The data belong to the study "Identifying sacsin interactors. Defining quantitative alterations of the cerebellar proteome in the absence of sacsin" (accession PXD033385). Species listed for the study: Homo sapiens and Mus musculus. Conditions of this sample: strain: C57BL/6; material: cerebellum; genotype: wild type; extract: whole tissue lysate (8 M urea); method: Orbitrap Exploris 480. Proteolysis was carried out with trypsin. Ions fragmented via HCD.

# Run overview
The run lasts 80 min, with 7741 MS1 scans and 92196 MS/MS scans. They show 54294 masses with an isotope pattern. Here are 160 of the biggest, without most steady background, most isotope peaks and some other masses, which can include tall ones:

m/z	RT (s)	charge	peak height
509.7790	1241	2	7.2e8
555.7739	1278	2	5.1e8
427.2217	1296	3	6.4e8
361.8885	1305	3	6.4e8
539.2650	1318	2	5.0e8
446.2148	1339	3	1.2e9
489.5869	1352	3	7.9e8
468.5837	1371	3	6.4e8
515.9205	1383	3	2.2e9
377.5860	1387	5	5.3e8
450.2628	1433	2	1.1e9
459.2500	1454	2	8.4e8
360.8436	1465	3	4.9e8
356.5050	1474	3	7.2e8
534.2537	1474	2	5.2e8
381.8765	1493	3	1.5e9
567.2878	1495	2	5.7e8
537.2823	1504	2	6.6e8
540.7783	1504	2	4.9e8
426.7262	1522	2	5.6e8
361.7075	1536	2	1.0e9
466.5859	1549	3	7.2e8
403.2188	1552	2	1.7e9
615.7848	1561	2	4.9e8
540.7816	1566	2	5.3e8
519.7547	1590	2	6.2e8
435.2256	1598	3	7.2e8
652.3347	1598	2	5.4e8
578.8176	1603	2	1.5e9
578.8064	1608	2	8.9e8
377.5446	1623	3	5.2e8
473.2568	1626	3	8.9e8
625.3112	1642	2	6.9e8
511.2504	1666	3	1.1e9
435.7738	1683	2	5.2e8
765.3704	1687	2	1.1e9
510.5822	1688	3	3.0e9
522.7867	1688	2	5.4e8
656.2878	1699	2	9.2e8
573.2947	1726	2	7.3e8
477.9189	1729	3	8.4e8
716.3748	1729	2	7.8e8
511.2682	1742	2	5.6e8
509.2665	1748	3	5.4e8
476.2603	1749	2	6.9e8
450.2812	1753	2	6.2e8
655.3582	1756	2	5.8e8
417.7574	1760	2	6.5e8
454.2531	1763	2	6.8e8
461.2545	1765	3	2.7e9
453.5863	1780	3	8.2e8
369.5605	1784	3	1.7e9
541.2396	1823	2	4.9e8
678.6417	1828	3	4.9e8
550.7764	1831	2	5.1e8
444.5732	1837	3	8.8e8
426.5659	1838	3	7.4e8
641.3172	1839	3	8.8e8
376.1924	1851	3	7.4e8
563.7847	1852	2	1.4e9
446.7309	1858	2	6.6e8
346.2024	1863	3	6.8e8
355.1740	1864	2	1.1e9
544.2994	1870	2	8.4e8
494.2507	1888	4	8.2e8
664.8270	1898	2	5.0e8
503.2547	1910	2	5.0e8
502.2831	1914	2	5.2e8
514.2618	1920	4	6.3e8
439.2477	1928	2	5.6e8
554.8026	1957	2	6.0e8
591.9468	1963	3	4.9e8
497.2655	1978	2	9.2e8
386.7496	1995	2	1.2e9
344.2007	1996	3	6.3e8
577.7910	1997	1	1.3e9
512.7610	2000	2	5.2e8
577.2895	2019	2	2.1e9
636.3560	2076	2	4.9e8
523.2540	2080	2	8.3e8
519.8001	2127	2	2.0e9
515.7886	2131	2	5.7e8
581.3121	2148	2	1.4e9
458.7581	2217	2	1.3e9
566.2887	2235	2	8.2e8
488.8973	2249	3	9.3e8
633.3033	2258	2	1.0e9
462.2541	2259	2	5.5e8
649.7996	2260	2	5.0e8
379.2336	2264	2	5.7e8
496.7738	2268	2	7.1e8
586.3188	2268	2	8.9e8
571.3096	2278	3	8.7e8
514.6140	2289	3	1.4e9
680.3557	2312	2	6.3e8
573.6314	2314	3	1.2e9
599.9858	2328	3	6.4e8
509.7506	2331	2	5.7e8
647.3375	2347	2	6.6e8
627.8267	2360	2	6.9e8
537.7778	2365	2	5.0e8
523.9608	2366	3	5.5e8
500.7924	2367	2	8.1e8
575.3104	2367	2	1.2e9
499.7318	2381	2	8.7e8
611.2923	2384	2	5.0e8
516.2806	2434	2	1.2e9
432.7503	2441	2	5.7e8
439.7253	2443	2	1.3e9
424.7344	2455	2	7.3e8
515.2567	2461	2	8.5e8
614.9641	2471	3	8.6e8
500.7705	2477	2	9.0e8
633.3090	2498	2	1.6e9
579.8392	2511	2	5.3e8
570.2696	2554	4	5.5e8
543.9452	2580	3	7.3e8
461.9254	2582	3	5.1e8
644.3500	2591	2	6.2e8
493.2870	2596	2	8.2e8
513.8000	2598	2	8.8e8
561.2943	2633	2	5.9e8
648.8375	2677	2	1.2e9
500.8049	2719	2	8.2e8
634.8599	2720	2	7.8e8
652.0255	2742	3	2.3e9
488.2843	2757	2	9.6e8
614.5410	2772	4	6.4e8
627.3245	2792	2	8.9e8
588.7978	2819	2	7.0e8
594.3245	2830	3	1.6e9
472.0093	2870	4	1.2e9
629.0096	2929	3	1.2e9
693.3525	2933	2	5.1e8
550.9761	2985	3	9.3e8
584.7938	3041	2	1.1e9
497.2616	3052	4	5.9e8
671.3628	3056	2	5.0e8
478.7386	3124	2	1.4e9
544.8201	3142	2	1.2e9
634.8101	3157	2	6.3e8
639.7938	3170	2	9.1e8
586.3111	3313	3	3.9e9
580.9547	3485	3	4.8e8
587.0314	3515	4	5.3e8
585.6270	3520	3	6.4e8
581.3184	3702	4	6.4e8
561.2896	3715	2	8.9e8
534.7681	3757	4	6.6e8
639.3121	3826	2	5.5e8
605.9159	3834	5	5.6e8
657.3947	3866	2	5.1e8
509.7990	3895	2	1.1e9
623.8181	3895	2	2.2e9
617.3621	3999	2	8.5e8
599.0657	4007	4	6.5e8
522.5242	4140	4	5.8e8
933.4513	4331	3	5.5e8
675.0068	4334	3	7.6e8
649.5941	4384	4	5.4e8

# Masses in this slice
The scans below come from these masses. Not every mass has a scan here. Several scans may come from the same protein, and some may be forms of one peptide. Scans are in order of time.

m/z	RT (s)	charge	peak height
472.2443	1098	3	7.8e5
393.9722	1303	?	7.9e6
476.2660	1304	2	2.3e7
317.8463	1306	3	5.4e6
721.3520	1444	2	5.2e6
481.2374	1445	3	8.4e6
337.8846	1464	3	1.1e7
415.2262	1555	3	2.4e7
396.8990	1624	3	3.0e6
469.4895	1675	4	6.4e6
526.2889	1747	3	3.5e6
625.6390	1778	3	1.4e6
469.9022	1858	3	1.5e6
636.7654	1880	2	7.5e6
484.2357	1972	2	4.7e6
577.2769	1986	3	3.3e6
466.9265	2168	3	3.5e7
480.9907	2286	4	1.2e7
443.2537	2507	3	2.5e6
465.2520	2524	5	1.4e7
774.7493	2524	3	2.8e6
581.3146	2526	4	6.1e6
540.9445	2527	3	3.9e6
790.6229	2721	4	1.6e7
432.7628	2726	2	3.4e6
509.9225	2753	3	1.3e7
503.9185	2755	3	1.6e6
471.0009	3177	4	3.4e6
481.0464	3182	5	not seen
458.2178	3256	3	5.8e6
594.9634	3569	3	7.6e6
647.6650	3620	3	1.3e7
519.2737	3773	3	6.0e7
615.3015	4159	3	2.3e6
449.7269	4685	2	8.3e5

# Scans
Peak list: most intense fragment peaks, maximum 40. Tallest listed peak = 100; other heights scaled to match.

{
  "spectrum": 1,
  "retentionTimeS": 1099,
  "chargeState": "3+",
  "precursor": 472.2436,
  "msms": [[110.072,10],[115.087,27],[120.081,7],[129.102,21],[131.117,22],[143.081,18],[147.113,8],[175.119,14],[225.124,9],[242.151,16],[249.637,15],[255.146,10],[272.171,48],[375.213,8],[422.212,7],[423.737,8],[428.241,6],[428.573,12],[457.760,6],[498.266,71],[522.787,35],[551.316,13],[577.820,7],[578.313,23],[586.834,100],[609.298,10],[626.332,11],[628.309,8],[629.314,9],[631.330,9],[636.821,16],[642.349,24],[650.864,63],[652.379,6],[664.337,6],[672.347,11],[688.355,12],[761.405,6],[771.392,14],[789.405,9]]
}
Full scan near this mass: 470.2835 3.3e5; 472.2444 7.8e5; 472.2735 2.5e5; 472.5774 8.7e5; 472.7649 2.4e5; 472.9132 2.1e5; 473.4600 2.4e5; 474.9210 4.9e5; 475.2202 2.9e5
Peak annotations: 175.119 -> y1, 272.171 -> y2, 498.266 -> y4, 249.637 -> y4 2+, 626.332 -> y5, 636.821 -> y11 2+, 672.347 -> y12 2+, 143.081 -> b2, 631.330 -> b6, 688.355 -> b7, 789.405 -> b8, 255.146 -> y2-NH3, 609.298 -> y5-NH3, 628.309 -> y11-NH3 2+, 771.392 -> b8-H2O, 115.087 -> a2, 761.405 -> a8, 120.081 -> Imm-F
Peptide candidates:
1. AAGRFQGTQPEPR: 99%

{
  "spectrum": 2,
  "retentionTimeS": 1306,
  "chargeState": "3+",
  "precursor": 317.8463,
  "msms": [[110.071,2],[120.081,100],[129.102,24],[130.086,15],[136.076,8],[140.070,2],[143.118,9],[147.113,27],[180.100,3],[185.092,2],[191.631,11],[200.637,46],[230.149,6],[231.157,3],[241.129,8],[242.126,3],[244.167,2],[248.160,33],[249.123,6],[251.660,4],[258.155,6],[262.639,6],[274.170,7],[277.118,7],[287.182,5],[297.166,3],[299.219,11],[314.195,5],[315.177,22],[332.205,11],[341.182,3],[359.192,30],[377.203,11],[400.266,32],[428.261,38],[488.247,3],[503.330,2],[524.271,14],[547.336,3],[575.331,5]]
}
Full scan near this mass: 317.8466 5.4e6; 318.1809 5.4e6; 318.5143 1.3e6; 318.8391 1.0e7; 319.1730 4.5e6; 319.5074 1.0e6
Peak annotations: 147.113 -> y1, 248.160 -> y2, 377.203 -> y3, 524.271 -> y4, 262.639 -> y4 2+, 258.155 -> b2, 315.177 -> b3, 428.261 -> b4, 575.331 -> b5, 129.102 -> y1-H2O, 130.086 -> y1-NH3, 230.149 -> y2-H2O, 359.192 -> y3-H2O, 180.100 -> y3-H2O 2+, 241.129 -> b2-NH3, 297.166 -> b3-H2O, 287.182 -> a3, 400.266 -> a4, 547.336 -> a5, 249.123 -> internal FE-CO, 277.118 -> internal FE, 120.081 -> Imm-F
Peptide candidates:
1. TRGIFETK: 99%

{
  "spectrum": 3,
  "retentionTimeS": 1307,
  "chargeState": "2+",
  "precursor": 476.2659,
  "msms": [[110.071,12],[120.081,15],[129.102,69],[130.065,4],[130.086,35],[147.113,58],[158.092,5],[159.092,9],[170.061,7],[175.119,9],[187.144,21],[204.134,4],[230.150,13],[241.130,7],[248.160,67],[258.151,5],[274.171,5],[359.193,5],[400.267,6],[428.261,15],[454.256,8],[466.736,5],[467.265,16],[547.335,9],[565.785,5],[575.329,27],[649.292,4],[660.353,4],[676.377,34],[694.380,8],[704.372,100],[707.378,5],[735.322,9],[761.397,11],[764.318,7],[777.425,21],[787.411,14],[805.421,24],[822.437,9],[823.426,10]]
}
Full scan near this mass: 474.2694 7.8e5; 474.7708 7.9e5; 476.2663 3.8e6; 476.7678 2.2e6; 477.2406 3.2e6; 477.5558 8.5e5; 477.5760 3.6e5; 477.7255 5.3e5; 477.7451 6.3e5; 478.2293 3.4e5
Same neutral mass as scan 2, in a different charge state and at about the same time. Shared peaks include scan 2's b4, b5, y1 and y2.
Peak annotations: 147.113 -> y1, 248.160 -> y2, 694.380 -> y6, 428.261 -> b4, 575.329 -> b5, 704.372 -> b6, 805.421 -> b7, 129.102 -> y1-H2O, 130.086 -> y1-NH3, 230.150 -> y2-H2O, 359.193 -> y3-H2O, 241.130 -> b2-NH3, 787.411 -> b7-H2O, 400.267 -> a4, 547.335 -> a5, 676.377 -> a6, 777.425 -> a7, 467.265 -> prec-H2O 2+, 120.081 -> Imm-F
Peptide candidates:
1. TRGIFETK: 99%

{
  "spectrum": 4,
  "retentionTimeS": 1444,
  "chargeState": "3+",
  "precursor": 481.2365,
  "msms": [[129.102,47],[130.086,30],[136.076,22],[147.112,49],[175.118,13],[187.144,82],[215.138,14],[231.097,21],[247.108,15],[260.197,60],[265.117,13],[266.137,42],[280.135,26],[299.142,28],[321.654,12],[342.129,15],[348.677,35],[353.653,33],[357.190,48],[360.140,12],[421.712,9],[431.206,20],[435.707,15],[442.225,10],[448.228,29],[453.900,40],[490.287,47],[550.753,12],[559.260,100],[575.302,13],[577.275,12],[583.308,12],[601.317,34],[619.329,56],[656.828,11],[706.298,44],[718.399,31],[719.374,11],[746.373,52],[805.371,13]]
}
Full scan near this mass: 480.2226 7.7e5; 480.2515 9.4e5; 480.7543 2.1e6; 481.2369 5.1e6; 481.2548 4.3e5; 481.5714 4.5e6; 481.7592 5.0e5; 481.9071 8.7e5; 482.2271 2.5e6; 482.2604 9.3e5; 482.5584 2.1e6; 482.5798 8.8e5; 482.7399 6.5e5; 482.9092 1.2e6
Peak annotations: 147.112 -> y1, 260.197 -> y2, 490.287 -> y4, 619.329 -> y5, 718.399 -> y6, 575.302 -> y9 2+, 656.828 -> y10 2+, 577.275 -> b4, 129.102 -> y1-H2O, 130.086 -> y1-NH3, 601.317 -> y5-H2O, 431.206 -> b3-H2O, 559.260 -> b4-H2O, 280.135 -> b4-H2O 2+, 706.298 -> b5-H2O, 353.653 -> b5-H2O 2+, 805.371 -> b6-H2O, 265.117 -> a2, 231.097 -> internal ET, 342.129 -> internal ETE-H2O, 360.140 -> internal ETE, 448.228 -> internal YRQ, 136.076 -> Imm-Y
Peptide candidates:
1. EYRQM[Oxidation]VETELK: 99%

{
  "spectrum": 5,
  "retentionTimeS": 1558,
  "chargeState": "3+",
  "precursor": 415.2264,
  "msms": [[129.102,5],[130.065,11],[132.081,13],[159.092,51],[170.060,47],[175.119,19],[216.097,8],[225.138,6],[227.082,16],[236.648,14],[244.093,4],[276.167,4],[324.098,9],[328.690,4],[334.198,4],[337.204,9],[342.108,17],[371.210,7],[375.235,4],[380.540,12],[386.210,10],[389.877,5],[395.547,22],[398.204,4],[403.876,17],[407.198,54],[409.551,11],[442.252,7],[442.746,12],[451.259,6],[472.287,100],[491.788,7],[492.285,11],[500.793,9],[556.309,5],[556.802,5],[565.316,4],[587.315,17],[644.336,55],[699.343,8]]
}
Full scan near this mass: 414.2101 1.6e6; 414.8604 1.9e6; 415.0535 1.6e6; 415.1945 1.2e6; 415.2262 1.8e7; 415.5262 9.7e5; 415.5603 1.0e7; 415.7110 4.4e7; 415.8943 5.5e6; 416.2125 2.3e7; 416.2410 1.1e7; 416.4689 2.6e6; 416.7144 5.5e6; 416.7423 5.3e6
Peak annotations: 175.119 -> y1, 337.204 -> y4 2+, 451.259 -> y6 2+, 500.793 -> y7 2+, 334.198 -> y7 3+, 565.316 -> y8 2+, 244.093 -> b2, 328.690 -> y4-NH3 2+, 442.252 -> y6-H2O 2+, 442.746 -> y6-NH3 2+, 491.788 -> y7-H2O 2+, 492.285 -> y7-NH3 2+, 556.309 -> y8-H2O 2+, 556.802 -> y8-NH3 2+, 216.097 -> a2, 409.551 -> prec-NH3 3+, 159.092 -> Imm-W
Peptide candidates:
1. NEVLDRWRR: 98%
Another precursor seems to contribute: WGDPVTR, 2+, precursor 415.71. Ions: 276.167 -> y2, 375.235 -> y3, 472.287 -> y4, 587.315 -> y5, 644.336 -> y6

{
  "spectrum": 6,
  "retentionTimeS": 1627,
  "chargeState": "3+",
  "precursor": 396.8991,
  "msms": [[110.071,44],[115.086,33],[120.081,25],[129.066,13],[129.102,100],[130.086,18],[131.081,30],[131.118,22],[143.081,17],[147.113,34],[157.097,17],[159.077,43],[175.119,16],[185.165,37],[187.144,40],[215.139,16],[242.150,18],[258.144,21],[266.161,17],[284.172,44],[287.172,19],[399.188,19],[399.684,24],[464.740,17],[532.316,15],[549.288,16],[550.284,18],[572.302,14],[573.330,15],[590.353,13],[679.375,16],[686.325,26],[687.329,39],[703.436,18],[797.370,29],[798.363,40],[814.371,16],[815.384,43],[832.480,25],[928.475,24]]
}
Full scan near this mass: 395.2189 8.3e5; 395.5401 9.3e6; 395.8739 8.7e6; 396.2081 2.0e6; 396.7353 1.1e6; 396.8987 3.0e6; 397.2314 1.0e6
Peak annotations: 147.113 -> y1, 590.353 -> y5, 703.436 -> y6, 832.480 -> y7, 143.081 -> b2, 129.102 -> y1-H2O, 130.086 -> y1-NH3, 573.330 -> y5-NH3, 115.086 -> a2
Peptide candidates:
1. AATLELSEVKK: 99%

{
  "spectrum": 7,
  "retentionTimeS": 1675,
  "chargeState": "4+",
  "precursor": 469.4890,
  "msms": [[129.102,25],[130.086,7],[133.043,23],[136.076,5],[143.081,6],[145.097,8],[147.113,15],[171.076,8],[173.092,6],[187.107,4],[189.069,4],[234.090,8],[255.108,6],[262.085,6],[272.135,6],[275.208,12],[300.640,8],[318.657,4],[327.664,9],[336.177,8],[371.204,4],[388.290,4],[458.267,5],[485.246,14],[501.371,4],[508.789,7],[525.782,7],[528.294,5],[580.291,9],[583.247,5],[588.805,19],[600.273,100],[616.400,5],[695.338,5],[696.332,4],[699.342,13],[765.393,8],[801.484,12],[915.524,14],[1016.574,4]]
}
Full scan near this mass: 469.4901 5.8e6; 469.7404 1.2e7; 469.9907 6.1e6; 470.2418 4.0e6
Peak annotations: 147.113 -> y1, 275.208 -> y2, 388.290 -> y3, 501.371 -> y4, 616.400 -> y5, 801.484 -> y7, 915.524 -> y8, 458.267 -> y8 2+, 1016.574 -> y9, 508.789 -> y9 2+, 588.805 -> y10 2+, 272.135 -> b2, 371.204 -> b3, 485.246 -> b4, 600.273 -> b5, 300.640 -> b5 2+, 699.342 -> b6, 129.102 -> y1-H2O, 130.086 -> y1-NH3, 580.291 -> y10-NH3 2+, 255.108 -> b2-NH3, 583.247 -> b5-NH3, 234.090 -> internal C[Carbamidomethyl]T-CO, 262.085 -> internal C[Carbamidomethyl]T, 133.043 -> Imm-C(cam)
Peptide candidates:
1. DRVNDVC[Carbamidomethyl]TNGQDLIKK: 99%

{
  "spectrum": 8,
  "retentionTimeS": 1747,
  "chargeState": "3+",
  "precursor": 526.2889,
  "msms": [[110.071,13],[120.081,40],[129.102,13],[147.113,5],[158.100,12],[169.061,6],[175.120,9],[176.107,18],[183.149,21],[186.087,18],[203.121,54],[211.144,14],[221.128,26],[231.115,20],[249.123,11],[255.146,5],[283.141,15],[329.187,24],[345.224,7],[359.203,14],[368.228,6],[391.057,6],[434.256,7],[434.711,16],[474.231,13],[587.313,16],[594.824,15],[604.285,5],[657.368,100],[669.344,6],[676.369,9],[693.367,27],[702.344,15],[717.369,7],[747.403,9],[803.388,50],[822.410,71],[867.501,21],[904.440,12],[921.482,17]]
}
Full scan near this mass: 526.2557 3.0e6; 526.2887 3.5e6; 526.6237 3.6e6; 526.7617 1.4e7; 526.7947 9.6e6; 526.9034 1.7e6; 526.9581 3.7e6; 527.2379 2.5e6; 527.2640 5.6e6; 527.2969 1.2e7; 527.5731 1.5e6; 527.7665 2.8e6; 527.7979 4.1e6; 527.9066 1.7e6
Peak annotations: 147.113 -> y1, 676.369 -> y6, 747.403 -> y7, 604.285 -> b4, 717.369 -> b5, 587.313 -> b10 2+, 129.102 -> y1-H2O
Peptide candidates:
1. RW[Dioxidation]TQLLANSATRK: 35%

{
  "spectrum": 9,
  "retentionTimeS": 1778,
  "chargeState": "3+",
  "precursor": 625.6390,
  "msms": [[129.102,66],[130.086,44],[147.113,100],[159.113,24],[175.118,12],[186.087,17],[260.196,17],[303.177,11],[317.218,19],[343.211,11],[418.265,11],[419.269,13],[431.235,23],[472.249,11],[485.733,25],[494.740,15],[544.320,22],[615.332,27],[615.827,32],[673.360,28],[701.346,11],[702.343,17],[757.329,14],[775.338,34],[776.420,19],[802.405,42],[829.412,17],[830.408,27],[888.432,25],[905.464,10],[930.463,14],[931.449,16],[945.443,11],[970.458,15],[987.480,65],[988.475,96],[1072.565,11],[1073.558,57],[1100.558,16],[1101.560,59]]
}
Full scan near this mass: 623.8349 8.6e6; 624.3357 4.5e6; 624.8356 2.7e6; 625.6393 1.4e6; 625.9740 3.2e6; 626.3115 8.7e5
Peak annotations: 175.118 -> y1, 303.177 -> y2, 431.235 -> y3, 544.320 -> y4, 673.360 -> y5, 802.405 -> y6, 930.463 -> y7, 987.480 -> y8, 1100.558 -> y9, 775.338 -> b7, 888.432 -> b8, 945.443 -> b9, 970.458 -> y8-NH3, 485.733 -> y8-NH3 2+, 757.329 -> b7-H2O
Peptide candidates:
1. KLSDDN[Deamidated]TIGQEEIQQR: 95%

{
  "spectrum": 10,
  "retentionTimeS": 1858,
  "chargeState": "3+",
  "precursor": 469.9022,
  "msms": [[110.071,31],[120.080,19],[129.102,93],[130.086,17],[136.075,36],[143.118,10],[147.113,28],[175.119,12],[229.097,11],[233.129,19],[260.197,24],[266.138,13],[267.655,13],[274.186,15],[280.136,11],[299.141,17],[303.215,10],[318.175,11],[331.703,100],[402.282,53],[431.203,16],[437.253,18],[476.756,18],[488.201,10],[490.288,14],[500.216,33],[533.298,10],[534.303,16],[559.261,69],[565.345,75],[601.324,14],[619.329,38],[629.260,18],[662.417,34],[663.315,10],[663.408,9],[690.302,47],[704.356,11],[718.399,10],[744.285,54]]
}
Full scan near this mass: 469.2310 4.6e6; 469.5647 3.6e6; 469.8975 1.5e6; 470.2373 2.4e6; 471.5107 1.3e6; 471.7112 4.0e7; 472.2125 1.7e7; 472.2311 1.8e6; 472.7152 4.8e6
Relative to scan 4, this peptide measures about 34.00 Da lighter. Recurring here: that scan's y1, y2, y4, y5 and y6.
Peak annotations: 147.113 -> y1, 260.197 -> y2, 490.288 -> y4, 619.329 -> y5, 718.399 -> y6, 431.203 -> b3, 559.261 -> b4, 280.136 -> b4 2+, 690.302 -> b5, 129.102 -> y1-H2O, 130.086 -> y1-NH3, 601.324 -> y5-H2O, 136.075 -> Imm-Y
Peptide candidates:
1. [Glu->pyro-Glu]-EYRQMVETELK: 65%

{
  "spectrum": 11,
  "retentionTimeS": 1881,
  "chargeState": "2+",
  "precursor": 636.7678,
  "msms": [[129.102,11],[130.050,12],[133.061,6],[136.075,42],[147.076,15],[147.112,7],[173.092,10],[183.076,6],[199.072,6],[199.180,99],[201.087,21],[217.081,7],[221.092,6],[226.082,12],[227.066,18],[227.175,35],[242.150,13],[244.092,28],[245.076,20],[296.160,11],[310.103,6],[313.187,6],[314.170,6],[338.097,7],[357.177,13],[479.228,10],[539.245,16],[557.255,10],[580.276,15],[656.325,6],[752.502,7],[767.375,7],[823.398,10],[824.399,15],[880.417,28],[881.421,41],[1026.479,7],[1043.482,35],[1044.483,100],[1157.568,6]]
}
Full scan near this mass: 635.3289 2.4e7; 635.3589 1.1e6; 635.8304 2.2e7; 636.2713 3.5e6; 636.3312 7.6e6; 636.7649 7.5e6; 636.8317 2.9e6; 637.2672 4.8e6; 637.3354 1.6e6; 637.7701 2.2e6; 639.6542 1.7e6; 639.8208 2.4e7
Peak annotations: 147.076 -> y1, 244.092 -> y2, 201.087 -> b2, 314.170 -> b3, 557.255 -> b5, 656.325 -> b6, 130.050 -> y1-NH3, 226.082 -> y2-H2O, 227.066 -> y2-NH3, 183.076 -> b2-H2O, 296.160 -> b3-H2O, 539.245 -> b5-H2O, 173.092 -> a2, 313.187 -> internal ALQ, 357.177 -> internal LQD
Peptide candidates:
1. EALQDVEDEN[Ammonia-loss]Q: 35%

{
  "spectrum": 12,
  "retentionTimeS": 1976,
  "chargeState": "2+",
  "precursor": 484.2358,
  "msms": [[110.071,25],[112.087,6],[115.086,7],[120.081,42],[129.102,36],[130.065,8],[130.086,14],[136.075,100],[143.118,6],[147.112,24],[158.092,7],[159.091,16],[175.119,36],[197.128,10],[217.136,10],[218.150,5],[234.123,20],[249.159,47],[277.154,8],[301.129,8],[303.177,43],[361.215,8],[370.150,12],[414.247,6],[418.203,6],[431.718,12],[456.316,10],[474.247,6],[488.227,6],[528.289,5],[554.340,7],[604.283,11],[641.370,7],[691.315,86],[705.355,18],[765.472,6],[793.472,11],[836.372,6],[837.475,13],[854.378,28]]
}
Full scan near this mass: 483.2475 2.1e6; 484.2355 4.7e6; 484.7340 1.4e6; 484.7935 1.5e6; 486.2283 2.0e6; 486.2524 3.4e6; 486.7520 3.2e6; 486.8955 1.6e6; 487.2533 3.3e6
Peak annotations: 175.119 -> y1, 303.177 -> y2, 418.203 -> y3, 604.283 -> y4, 691.315 -> y5, 854.378 -> y6, 277.154 -> b2, 158.092 -> y1-NH3, 836.372 -> y6-H2O, 249.159 -> a2, 112.087 -> Imm-R-NH3, 136.075 -> Imm-Y, 159.091 -> Imm-W
Peptide candidates:
1. LYSWDQR: 99%

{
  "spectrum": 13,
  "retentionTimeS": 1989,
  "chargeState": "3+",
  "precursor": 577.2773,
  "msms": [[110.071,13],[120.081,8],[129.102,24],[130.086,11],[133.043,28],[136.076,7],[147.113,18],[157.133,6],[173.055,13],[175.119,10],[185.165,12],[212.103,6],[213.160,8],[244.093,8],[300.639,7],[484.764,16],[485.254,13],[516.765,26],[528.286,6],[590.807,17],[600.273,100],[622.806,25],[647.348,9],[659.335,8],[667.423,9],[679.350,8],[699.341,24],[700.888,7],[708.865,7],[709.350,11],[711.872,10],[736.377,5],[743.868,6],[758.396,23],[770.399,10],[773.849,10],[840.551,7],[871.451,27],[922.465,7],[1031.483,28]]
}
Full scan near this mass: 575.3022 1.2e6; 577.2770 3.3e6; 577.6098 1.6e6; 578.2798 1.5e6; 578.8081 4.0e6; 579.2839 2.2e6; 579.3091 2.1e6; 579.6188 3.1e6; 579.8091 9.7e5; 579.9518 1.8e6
Peak annotations: 147.113 -> y1, 770.399 -> y7, 871.451 -> y8, 1031.483 -> y9, 600.273 -> b5, 300.639 -> b5 2+, 699.341 -> b6, 129.102 -> y1-H2O, 130.086 -> y1-NH3, 244.093 -> internal QD, 133.043 -> Imm-C(cam)
Peptide candidates:
1. DRVNDVC[Carbamidomethyl]TN[Ammonia-loss]GQDLIK: 25%
2. DRVNDVC[Carbamidomethyl]TNGQ[Ammonia-loss]DLIK: 15%
Same sequence; the site is what is uncertain.

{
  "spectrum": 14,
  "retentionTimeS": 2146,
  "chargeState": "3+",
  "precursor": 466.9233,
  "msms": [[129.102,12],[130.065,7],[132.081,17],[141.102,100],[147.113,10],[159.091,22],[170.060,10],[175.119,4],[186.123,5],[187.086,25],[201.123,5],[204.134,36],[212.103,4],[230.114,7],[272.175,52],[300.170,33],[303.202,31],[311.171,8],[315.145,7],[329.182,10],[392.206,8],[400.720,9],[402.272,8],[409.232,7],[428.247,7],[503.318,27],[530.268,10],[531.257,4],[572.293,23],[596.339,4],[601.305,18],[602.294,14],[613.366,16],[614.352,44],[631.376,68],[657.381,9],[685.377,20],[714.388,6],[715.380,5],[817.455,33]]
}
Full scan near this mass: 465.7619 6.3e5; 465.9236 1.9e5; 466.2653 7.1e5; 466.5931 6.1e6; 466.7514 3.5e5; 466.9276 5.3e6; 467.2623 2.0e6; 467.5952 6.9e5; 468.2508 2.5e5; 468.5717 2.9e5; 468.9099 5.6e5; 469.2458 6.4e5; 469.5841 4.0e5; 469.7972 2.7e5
Peak annotations: 175.119 -> y1, 530.268 -> y5, 601.305 -> y6, 714.388 -> y7, 572.293 -> b4, 685.377 -> b5, 657.381 -> a5, 159.091 -> Imm-W
Peptide candidates:
1. RWTQLLANSAT[Dehydrated]R: 25%
2. RWTQLLANS[Dehydrated]ATR: 15%
Same sequence; the site is what is uncertain.

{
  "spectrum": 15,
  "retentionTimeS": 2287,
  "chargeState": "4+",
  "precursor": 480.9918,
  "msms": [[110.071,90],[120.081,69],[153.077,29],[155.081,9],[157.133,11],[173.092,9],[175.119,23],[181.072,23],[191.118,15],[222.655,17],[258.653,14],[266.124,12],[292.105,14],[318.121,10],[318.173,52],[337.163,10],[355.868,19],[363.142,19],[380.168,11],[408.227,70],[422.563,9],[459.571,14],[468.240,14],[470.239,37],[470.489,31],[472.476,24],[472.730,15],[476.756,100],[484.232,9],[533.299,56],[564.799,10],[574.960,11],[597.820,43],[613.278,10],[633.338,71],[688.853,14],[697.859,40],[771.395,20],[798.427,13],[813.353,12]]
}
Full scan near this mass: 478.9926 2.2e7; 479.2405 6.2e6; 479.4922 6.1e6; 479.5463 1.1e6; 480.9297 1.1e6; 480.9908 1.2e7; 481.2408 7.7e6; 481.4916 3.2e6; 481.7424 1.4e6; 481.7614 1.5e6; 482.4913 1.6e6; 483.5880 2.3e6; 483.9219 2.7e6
Peak annotations: 175.119 -> y1, 222.655 -> y3 2+, 408.227 -> y7 2+, 476.756 -> y8 2+, 318.173 -> y8 3+, 533.299 -> y9 2+, 355.868 -> y9 3+, 597.820 -> y10 2+, 633.338 -> y11 2+, 422.563 -> y11 3+, 697.859 -> y12 2+, 771.395 -> y13 2+, 181.072 -> b1, 380.168 -> b3, 798.427 -> y7-NH3, 468.240 -> y8-NH3 2+, 688.853 -> y12-H2O 2+, 292.105 -> b2-NH3, 363.142 -> b3-NH3, 153.077 -> a1, 110.071 -> Imm-H, 120.081 -> Imm-F
Peptide candidates:
1. [Carbamyl]-HQAFEAELHANADRIR: 90%

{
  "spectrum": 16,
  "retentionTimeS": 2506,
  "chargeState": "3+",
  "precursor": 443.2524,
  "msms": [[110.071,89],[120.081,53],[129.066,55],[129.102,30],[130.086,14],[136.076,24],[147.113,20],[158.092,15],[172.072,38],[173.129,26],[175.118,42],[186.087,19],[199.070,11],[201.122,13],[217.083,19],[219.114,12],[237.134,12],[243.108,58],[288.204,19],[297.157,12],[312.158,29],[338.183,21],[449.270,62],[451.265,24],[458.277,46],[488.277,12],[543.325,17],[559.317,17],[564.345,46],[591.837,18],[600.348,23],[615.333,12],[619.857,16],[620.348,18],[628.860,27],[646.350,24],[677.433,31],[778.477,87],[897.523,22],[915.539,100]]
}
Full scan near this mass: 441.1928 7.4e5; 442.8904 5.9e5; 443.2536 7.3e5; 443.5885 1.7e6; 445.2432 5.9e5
Peak annotations: 175.118 -> y1, 338.183 -> y2, 451.265 -> y3, 564.345 -> y4, 677.433 -> y5, 778.477 -> y6, 915.539 -> y7, 458.277 -> y7 2+, 543.325 -> y9 2+, 600.348 -> y10 2+, 628.860 -> y11 2+, 129.066 -> b2, 243.108 -> b3, 158.092 -> y1-NH3, 897.523 -> y7-H2O, 449.270 -> y7-H2O 2+, 591.837 -> y10-NH3 2+, 619.857 -> y11-H2O 2+, 620.348 -> y11-NH3 2+, 172.072 -> internal GN, 186.087 -> internal NA, 237.134 -> internal VH, 110.071 -> Imm-H, 136.076 -> Imm-Y
Peptide candidates:
1. AGNAVHTLLLYR: 99%

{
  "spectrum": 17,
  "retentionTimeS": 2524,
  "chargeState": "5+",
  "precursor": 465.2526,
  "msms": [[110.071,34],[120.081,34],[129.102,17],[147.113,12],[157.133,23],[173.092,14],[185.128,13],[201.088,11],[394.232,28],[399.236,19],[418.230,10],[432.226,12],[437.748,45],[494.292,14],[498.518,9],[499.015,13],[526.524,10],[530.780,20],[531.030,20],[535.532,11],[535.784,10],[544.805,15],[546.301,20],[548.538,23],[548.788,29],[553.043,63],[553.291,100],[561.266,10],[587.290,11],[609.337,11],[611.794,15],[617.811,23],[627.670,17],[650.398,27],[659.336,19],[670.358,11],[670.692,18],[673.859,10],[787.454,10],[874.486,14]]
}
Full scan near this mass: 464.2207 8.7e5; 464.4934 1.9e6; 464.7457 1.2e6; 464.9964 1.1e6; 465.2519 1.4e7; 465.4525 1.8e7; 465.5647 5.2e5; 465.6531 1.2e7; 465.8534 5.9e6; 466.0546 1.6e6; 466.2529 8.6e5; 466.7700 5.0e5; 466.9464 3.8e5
Peak annotations: 147.113 -> y1, 650.398 -> y5, 787.454 -> y6, 394.232 -> y6 2+, 874.486 -> y7, 437.748 -> y7 2+, 494.292 -> y8 2+, 544.805 -> y9 2+, 609.337 -> y10 2+, 673.859 -> y11 2+, 627.670 -> y15 3+, 670.358 -> y16 3+, 185.128 -> b2, 432.226 -> b7 2+, 553.291 -> b9 2+, 617.811 -> b10 2+, 659.336 -> b16 3+, 129.102 -> y1-H2O, 157.133 -> a2, 173.092 -> internal AE-CO, 201.088 -> internal AE, 110.071 -> Imm-H, 120.081 -> Imm-F, 670.692 -> y16 3+ isotope
Peptide candidates:
1. LAEQHRQIEETLSHFRLSK: 99%

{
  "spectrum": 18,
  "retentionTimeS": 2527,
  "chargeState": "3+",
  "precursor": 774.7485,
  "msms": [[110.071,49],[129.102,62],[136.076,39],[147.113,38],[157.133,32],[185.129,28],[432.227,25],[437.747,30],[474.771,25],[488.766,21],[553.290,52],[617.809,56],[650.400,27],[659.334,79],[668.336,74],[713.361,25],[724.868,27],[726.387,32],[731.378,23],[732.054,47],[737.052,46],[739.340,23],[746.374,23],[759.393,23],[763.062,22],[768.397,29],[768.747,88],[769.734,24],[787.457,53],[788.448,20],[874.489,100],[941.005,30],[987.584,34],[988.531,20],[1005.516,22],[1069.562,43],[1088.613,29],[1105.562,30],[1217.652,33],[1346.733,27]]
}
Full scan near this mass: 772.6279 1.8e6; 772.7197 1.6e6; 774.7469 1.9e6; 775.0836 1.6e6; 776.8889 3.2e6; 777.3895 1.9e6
The same neutral mass as scan 17, in a different charge state and at about the same time. The peaks in common include scan 17's b7 2+, b9 2+, b10 2+, y1, y5, y6, y7 and y7 2+.
Peak annotations: 147.113 -> y1, 650.400 -> y5, 787.457 -> y6, 874.489 -> y7, 437.747 -> y7 2+, 987.584 -> y8, 1088.613 -> y9, 1217.652 -> y10, 1346.733 -> y11, 941.005 -> y15 2+, 1069.562 -> y17 2+, 737.052 -> y18 3+, 185.129 -> b2, 432.227 -> b7 2+, 488.766 -> b8 2+, 1105.562 -> b9, 553.290 -> b9 2+, 617.809 -> b10 2+, 668.336 -> b11 2+, 724.868 -> b12 2+, 768.397 -> b13 2+, 129.102 -> y1-H2O, 659.334 -> b11-H2O 2+, 759.393 -> b13-H2O 2+, 157.133 -> a2, 768.747 -> prec-H2O 3+, 110.071 -> Imm-H
Peptide candidates:
1. LAEQHRQIEETLSHFRLSK: 99%

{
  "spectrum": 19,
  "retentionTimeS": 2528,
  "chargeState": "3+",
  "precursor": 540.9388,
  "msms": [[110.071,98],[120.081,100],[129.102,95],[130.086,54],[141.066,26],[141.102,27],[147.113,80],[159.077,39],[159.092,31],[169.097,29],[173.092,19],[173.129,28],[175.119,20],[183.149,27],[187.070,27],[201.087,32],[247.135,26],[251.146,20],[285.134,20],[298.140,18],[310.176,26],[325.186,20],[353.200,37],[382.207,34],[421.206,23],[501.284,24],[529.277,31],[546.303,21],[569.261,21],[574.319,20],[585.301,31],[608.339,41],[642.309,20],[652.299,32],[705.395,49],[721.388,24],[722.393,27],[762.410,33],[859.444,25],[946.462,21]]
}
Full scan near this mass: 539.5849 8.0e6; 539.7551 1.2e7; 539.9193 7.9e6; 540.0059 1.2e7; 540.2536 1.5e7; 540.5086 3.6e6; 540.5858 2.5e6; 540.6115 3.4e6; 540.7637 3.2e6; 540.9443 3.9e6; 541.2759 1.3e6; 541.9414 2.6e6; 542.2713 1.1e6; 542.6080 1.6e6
Peak annotations: 147.113 -> y1, 310.176 -> y2, 608.339 -> y5, 705.395 -> y6, 353.200 -> y6 2+, 762.410 -> y7, 325.186 -> b3, 382.207 -> b4, 529.277 -> b5, 129.102 -> y1-H2O, 130.086 -> y1-NH3, 421.206 -> y3-NH3, 946.462 -> y9-NH3, 183.149 -> a2, 501.284 -> a5, 120.081 -> Imm-F
Peptide candidates:
1. PLNGFESNGPGLQYK: 99%

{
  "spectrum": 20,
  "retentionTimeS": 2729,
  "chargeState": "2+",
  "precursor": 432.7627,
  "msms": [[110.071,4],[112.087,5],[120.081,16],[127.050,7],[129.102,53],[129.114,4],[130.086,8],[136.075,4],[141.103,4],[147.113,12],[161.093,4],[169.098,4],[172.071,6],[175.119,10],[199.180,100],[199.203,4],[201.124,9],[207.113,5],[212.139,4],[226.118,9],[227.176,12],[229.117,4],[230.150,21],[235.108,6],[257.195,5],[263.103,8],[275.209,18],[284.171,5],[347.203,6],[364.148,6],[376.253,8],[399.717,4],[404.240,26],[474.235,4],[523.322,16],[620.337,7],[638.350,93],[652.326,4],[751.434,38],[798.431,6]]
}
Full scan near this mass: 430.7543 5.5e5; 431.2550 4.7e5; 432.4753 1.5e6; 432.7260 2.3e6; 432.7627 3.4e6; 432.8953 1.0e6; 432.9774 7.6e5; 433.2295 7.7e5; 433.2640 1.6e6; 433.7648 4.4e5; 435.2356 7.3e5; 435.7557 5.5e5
Peak annotations: 147.113 -> y1, 275.209 -> y2, 376.253 -> y3, 523.322 -> y4, 638.350 -> y5, 751.434 -> y6, 227.176 -> b2, 129.102 -> y1-H2O, 130.086 -> y1-NH3, 257.195 -> y2-H2O, 620.337 -> y5-H2O, 199.180 -> a2, 201.124 -> internal ID-CO, 212.139 -> internal TK-H2O, 229.117 -> internal ID, 230.150 -> internal TK, 235.108 -> internal DF-CO, 263.103 -> internal DF, 364.148 -> internal DFT, 120.081 -> Imm-F
Peptide candidates:
1. LIDFTKK: 99%

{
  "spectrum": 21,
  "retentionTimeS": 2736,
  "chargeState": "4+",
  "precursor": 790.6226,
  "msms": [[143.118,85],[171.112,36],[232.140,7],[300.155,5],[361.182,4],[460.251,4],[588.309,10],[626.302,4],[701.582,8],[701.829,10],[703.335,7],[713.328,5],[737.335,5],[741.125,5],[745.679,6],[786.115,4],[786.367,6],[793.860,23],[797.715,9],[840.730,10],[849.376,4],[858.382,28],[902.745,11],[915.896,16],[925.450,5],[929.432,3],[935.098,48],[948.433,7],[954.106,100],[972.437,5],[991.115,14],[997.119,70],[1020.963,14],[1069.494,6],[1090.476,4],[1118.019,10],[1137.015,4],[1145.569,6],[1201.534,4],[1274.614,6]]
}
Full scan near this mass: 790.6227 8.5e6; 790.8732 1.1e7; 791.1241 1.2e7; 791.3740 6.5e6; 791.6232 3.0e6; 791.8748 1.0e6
Peak annotations: 232.140 -> y2, 361.182 -> y3, 460.251 -> y4, 588.309 -> y5, 703.335 -> y6, 1090.476 -> y10, 793.860 -> y14 2+, 858.382 -> y15 2+, 915.896 -> y16 2+, 972.437 -> y17 2+, 1020.963 -> y18 2+, 1069.494 -> y19 2+, 713.328 -> y19 3+, 1118.019 -> y20 2+, 745.679 -> y20 3+, 797.715 -> y21 3+, 840.730 -> y22 3+, 902.745 -> y23 3+, 935.098 -> y24 3+, 954.106 -> y25 3+, 997.119 -> y26 3+, 171.112 -> b2, 300.155 -> b3, 925.450 -> b8, 849.376 -> y15-H2O 2+, 143.118 -> a2, 786.115 -> prec-H2O 4+, 786.367 -> prec-NH3 4+
Peptide candidates:
1. GLEGPWERPPPLDEPQRDGNSEDQVEGR: 99%

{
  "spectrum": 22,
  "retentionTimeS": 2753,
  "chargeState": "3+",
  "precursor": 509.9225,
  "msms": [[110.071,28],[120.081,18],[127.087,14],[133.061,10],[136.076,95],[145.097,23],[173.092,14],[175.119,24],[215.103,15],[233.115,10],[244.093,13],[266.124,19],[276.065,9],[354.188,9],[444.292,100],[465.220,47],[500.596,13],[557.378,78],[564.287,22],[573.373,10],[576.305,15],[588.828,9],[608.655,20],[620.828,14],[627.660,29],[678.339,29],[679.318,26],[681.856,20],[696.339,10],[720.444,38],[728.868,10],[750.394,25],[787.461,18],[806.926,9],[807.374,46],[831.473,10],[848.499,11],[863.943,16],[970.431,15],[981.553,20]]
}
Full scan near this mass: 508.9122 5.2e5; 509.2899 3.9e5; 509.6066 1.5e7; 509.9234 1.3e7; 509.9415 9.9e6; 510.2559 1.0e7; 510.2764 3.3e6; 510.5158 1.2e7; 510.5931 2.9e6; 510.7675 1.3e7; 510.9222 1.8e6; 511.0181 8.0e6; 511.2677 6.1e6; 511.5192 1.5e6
Peak annotations: 175.119 -> y1, 573.373 -> y5, 787.461 -> y7, 981.553 -> y9, 620.828 -> y11 2+, 678.339 -> y12 2+, 728.868 -> y13 2+, 173.092 -> b2, 145.097 -> a2, 110.071 -> Imm-H
Peptide candidates:
1. ATDC[Carbamidomethyl]VGHDVATLLR: 99%

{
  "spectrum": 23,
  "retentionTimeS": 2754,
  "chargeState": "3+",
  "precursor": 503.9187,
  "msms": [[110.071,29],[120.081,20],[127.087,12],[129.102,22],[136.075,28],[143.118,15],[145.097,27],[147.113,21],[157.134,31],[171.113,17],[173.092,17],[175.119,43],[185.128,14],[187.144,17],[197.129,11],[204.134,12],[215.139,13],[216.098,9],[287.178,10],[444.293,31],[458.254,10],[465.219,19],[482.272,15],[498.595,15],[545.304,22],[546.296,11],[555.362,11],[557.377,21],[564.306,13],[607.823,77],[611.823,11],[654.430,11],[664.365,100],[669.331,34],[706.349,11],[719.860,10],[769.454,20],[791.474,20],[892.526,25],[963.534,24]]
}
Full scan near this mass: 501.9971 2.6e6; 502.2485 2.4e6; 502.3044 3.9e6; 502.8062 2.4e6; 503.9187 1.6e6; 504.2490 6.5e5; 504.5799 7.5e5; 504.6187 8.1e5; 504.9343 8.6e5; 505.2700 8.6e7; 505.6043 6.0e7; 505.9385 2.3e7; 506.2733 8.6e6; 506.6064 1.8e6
Relative to scan 22, this peptide measures about 18.01 Da lighter. Shared peaks include scan 22's b2 and y1. Moved by the same mass, divided by the ion's charge: scan 22's y5 to 555.362, y7 to 769.454, y9 to 963.534, y11 2+ to 611.823, y12 2+ to 669.331.
Peak annotations: 175.119 -> y1, 555.362 -> y5, 654.430 -> y6, 769.454 -> y7, 963.534 -> y9, 482.272 -> y9 2+, 611.823 -> y11 2+, 669.331 -> y12 2+, 719.860 -> y13 2+, 173.092 -> b2, 145.097 -> a2, 110.071 -> Imm-H
Peptide candidates:
1. ATDC[Carbamidomethyl]VGHDVAT[Dehydrated]LLR: 85%

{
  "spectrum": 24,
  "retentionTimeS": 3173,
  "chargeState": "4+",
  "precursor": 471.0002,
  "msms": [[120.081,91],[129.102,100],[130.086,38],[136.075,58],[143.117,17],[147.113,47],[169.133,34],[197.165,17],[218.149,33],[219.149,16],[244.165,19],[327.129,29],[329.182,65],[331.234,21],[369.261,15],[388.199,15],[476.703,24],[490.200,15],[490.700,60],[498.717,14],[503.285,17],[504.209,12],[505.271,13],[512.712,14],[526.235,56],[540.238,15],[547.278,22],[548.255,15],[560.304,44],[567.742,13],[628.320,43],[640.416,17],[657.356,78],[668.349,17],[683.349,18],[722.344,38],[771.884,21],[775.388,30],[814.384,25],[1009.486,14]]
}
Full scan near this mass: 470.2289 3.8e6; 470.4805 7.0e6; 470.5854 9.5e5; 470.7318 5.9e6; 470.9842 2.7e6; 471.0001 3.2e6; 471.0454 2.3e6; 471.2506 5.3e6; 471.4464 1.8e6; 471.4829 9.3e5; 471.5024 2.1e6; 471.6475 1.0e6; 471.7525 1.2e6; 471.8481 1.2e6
Peak annotations: 147.113 -> y1, 775.388 -> y6, 388.199 -> y6 2+, 1009.486 -> y8, 722.344 -> y12 2+, 771.884 -> y13 2+, 547.278 -> y14 3+, 129.102 -> y1-H2O, 130.086 -> y1-NH3, 120.081 -> Imm-F
Peptide candidates:
1. KLPVGFT[Dehydrated]FSFPC[Carbamidomethyl]RQSK: 35%

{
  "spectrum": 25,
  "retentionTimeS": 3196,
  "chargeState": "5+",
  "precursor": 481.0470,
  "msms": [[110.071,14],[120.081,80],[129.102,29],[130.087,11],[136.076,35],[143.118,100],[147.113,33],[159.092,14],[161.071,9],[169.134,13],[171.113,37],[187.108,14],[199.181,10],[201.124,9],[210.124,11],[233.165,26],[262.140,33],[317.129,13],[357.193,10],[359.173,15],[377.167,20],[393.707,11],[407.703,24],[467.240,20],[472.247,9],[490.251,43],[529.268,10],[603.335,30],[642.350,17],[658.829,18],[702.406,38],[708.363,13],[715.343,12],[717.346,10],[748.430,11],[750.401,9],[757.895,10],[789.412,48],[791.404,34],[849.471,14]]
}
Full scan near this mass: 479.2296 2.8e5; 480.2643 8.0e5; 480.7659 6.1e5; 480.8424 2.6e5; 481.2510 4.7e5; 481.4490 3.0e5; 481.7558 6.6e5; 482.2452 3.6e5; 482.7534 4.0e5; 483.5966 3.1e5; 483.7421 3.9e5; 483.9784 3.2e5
Peak annotations: 147.113 -> y1, 658.829 -> y10 2+, 708.363 -> y11 2+, 757.895 -> y12 2+, 201.124 -> b2, 642.350 -> b7, 129.102 -> y1-H2O, 130.087 -> y1-NH3, 110.071 -> Imm-H, 120.081 -> Imm-F, 136.076 -> Imm-Y
Peptide candidates:
1. LSGIAAENMVVTDVYNHRFHK: 90%

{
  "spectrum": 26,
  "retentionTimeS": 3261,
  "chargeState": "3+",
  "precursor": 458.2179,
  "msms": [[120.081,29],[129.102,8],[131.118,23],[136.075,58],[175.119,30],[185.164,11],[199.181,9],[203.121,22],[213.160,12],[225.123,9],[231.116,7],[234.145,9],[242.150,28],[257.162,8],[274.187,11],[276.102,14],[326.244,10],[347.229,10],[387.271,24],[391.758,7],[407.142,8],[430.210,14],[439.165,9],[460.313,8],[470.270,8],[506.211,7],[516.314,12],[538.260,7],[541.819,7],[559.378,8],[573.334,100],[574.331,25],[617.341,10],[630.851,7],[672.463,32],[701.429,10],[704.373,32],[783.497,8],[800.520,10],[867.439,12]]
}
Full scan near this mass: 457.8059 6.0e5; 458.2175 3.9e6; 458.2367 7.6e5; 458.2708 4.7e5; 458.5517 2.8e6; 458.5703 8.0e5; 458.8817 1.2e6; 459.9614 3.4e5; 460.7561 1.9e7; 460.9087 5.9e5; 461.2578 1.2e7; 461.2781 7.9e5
Peak annotations: 175.119 -> y1, 274.187 -> y2, 387.271 -> y3, 516.314 -> y4, 573.334 -> y5, 704.373 -> y6, 867.439 -> y7, 231.116 -> b2, 506.211 -> b5, 257.162 -> y2-NH3, 203.121 -> a2, 185.164 -> internal LV-CO, 213.160 -> internal LV, 276.102 -> internal SGM, 439.165 -> internal SGMY, 136.075 -> Imm-Y
Peptide candidates:
1. MVSGMYMGELVR: 99%

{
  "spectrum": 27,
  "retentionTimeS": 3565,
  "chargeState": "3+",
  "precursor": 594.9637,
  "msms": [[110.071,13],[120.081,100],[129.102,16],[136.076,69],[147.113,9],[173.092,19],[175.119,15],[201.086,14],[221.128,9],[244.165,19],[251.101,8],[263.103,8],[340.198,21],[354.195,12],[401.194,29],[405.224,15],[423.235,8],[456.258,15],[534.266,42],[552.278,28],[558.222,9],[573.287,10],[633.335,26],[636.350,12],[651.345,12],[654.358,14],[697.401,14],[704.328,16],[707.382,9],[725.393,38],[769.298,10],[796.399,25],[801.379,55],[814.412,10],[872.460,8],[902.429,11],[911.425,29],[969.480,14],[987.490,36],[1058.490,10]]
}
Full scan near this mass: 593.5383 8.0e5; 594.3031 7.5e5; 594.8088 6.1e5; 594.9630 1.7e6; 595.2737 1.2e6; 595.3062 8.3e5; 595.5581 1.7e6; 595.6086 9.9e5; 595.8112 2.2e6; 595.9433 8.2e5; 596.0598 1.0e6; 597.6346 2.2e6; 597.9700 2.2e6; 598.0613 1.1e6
Peak annotations: no ion series assigned
Peptide candidates: unidentified

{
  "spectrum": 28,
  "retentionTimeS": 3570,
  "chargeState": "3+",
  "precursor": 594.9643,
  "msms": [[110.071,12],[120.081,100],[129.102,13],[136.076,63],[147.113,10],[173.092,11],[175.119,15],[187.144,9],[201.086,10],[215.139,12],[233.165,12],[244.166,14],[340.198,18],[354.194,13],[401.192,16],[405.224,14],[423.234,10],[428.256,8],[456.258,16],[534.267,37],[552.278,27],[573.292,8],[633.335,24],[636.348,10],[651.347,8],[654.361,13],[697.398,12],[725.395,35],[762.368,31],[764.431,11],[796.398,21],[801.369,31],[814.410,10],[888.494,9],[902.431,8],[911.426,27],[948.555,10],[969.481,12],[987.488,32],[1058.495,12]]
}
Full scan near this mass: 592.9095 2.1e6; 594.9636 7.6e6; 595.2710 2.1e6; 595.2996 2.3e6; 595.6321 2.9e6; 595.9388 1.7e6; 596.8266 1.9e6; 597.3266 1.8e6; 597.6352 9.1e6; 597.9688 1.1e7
Peak annotations: 175.119 -> y1, 405.224 -> y3, 534.267 -> y4, 633.335 -> y5, 796.398 -> y6, 911.426 -> y7, 1058.495 -> y8, 456.258 -> b4, 654.361 -> b6, 725.395 -> b7, 987.488 -> b9, 636.348 -> b6-H2O, 354.194 -> b7-H2O 2+, 969.481 -> b9-H2O, 697.398 -> a7, 173.092 -> internal TA, 120.081 -> Imm-F, 136.076 -> Imm-Y
Peptide candidates:
1. GRELPTAFDYVEFT[Dehydrated]R: 50%
2. GRELPTAFDYVE[Dehydrated]FTR: 20%
3. GRELPTAFD[Dehydrated]YVEFTR: 15%
Same sequence; the site is what is uncertain.

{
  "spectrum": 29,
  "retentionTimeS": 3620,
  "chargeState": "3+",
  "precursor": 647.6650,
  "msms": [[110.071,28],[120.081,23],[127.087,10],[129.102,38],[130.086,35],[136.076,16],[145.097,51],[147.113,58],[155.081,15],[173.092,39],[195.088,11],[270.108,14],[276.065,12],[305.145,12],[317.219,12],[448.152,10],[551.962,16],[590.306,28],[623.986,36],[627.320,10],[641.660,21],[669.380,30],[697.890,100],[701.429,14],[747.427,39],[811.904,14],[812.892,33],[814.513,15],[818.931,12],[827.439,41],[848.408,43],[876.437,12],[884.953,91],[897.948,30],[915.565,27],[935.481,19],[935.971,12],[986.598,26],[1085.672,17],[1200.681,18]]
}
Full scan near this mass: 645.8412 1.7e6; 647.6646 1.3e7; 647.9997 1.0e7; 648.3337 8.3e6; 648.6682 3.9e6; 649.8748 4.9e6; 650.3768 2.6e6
Compared with scan 22, this peptide measures about 413.23 Da heavier. Recurring here: that scan's b2. Shifted by that mass, divided by the ion's charge: scan 22's y5 to 986.598 (y9 here), y11 2+ to 827.439 (y15 2+ here), y12 2+ to 884.953 (y16 2+ here), y13 2+ to 935.481 (y17 2+ here).
Peak annotations: 147.113 -> y1, 317.219 -> y3, 701.429 -> y6, 814.513 -> y7, 915.565 -> y8, 986.598 -> y9, 1085.672 -> y10, 669.380 -> y12 2+, 697.890 -> y13 2+, 747.427 -> y14 2+, 827.439 -> y15 2+, 551.962 -> y15 3+, 884.953 -> y16 2+, 590.306 -> y16 3+, 935.481 -> y17 2+, 623.986 -> y17 3+, 173.092 -> b2, 448.152 -> b4, 812.892 -> b15 2+, 848.408 -> b16 2+, 897.948 -> b17 2+, 129.102 -> y1-H2O, 130.086 -> y1-NH3, 818.931 -> y15-NH3 2+, 876.437 -> y16-NH3 2+, 155.081 -> b2-H2O, 270.108 -> b3-H2O, 145.097 -> a2, 641.660 -> prec-H2O 3+, 195.088 -> internal GH, 276.065 -> internal DC[Carbamidomethyl], 110.071 -> Imm-H
Peptide candidates:
1. ATDC[Carbamidomethyl]VGHDVATLLRDAVK: 99%

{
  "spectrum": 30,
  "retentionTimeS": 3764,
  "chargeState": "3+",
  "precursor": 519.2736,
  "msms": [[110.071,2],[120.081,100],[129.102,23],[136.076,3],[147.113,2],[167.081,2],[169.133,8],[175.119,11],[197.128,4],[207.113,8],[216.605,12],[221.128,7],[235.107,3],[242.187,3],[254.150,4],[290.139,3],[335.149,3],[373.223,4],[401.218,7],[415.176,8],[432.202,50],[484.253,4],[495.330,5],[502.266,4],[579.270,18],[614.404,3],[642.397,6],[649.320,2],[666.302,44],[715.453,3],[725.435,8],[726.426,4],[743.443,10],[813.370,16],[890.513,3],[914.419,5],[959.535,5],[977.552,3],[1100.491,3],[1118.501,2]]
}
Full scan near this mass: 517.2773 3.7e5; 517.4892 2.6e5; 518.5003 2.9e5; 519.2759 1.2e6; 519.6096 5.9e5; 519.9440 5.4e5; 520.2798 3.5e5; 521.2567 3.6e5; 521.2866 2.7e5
Peak annotations: 175.119 -> y1, 335.149 -> y2, 432.202 -> y3, 216.605 -> y3 2+, 579.270 -> y4, 290.139 -> y4 2+, 666.302 -> y5, 813.370 -> y6, 914.419 -> y7, 1118.501 -> y9, 242.187 -> b2, 495.330 -> b5, 642.397 -> b6, 743.443 -> b7, 890.513 -> b8, 977.552 -> b9, 415.176 -> y3-NH3, 1100.491 -> y9-H2O, 725.435 -> b7-H2O, 959.535 -> b9-H2O, 614.404 -> a6, 715.453 -> a7, 169.133 -> internal PV-CO, 197.128 -> internal PV, 207.113 -> internal FS-CO, 235.107 -> internal FS, 254.150 -> internal PVG, 401.218 -> internal PVGF, 502.266 -> internal PVGFT, 120.081 -> Imm-F
Peptide candidates:
1. KLPVGFTFSFPC[Carbamidomethyl]R: 99%

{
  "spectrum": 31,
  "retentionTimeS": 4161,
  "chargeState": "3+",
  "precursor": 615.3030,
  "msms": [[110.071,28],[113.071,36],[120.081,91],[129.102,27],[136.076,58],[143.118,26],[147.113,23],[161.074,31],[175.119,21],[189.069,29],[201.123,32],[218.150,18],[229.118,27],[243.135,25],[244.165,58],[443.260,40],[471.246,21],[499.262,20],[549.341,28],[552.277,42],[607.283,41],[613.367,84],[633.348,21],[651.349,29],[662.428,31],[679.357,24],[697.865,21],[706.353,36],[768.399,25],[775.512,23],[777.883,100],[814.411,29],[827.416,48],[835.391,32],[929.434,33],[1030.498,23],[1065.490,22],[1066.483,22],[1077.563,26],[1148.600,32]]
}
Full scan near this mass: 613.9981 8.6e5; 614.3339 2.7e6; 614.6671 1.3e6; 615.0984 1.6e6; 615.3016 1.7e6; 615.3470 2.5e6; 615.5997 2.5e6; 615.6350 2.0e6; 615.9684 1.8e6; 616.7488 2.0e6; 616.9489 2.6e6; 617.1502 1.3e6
Peak annotations: 175.119 -> y1, 552.277 -> y4, 651.349 -> y5, 814.411 -> y6, 929.434 -> y7, 499.262 -> b4, 768.399 -> b7, 1030.498 -> b9, 835.391 -> b14 2+, 679.357 -> b6-H2O, 120.081 -> Imm-F, 136.076 -> Imm-Y
Peptide candidates:
1. [Carbamyl]-GRELPTAFDYVEFTR: 45%

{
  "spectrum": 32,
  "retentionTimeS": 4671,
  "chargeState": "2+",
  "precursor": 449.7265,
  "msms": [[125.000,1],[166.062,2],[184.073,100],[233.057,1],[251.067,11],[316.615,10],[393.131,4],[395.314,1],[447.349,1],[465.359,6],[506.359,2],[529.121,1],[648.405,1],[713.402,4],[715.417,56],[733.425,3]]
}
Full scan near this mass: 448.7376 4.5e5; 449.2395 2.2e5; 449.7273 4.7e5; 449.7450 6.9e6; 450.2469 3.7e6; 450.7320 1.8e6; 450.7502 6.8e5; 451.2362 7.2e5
Peak annotations: no ion series assigned
Peptide candidates: unassigned

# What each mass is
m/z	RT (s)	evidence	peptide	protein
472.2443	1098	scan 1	AAGRFQGTQPEPR	Mpst
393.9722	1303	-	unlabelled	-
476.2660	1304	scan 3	TRGIFETK	Hk1 (or a close relative)
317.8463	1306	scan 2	TRGIFETK	Hk1 (or a close relative)
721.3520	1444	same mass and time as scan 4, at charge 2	EYRQM[Oxidation]VETELK	Ywhae
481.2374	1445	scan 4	EYRQM[Oxidation]VETELK	Ywhae
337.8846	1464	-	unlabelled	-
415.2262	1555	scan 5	NEVLDRWRR	Sptan1
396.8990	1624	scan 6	AATLELSEVKK	Golga3
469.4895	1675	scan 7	DRVNDVC[Carbamidomethyl]TNGQDLIKK	Sptan1
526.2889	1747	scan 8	RW[Dioxidation]TQLLANSATRK (only a guess)	Sptan1, if the peptide is right
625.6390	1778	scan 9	KLSDDN[Deamidated]TIGQEEIQQR	Sptan1
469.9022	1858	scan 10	[Glu->pyro-Glu]-EYRQMVETELK (uncertain)	Ywhae, if the peptide is right
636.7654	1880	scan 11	EALQDVEDEN[Ammonia-loss]Q (only a guess)	Ywhae, if the peptide is right
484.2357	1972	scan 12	LYSWDQR	Rp2
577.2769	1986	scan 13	DRVNDVC[Carbamidomethyl]TN[Ammonia-loss]GQDLIK (only a guess)	Sptan1, if the peptide is right
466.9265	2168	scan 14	RWTQLLANSAT[Dehydrated]R (only a guess)	Sptan1, if the peptide is right
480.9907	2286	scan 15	[Carbamyl]-HQAFEAELHANADRIR	Sptan1
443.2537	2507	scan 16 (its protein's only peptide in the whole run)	AGNAVHTLLLYR	Cpt1c (rests on one peptide)
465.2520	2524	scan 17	LAEQHRQIEETLSHFRLSK	Hk1
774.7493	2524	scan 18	LAEQHRQIEETLSHFRLSK	Hk1
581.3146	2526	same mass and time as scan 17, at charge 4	LAEQHRQIEETLSHFRLSK	Hk1
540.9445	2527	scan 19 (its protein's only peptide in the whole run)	PLNGFESNGPGLQYK	NRCAM (rests on one peptide)
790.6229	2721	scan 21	GLEGPWERPPPLDEPQRDGNSEDQVEGR	Ppp1r1b
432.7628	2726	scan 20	LIDFTKK	Hk1
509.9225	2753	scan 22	ATDC[Carbamidomethyl]VGHDVATLLR	Hk1
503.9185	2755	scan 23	ATDC[Carbamidomethyl]VGHDVAT[Dehydrated]LLR	Hk1
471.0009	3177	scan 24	KLPVGFT[Dehydrated]FSFPC[Carbamidomethyl]RQSK (only a guess)	Hk1, if the peptide is right
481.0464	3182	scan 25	LSGIAAENMVVTDVYNHRFHK	Usp4
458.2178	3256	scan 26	MVSGMYMGELVR	Hk1
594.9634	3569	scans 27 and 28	GRELPTAFDYVEFT[Dehydrated]R (site uncertain)	Sptan1
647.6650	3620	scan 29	ATDC[Carbamidomethyl]VGHDVATLLRDAVK	Hk1
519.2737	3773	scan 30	KLPVGFTFSFPC[Carbamidomethyl]R	Hk1
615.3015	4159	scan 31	[Carbamyl]-GRELPTAFDYVEFTR (only a guess)	Sptan1, if the peptide is right
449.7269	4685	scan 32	unlabelled	-

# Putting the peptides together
- Scans 2, 3, 17, 18, 20, 22, 23, 26, 29 and 30: 7 peptides of Hexokinase-1 (Hk1, P17710). These scans cover residues 203-215, 352-363, 519-537, 681-698, 814-820 and 834-841 of its 974 residues. 1 of the peptides could also come from a close relative. Scan 24 may belong here too.
- Scans 5, 7, 9, 15 and 28: 5 peptides of Spectrin alpha chain, non-erythrocytic 1 (Sptan1, P16546). These scans cover residues 1527-1535, 1592-1607, 1829-1844, 1924-1939 and 2453-2467 of its 2472 residues. Scans 8, 13, 14 and 31 may belong here too.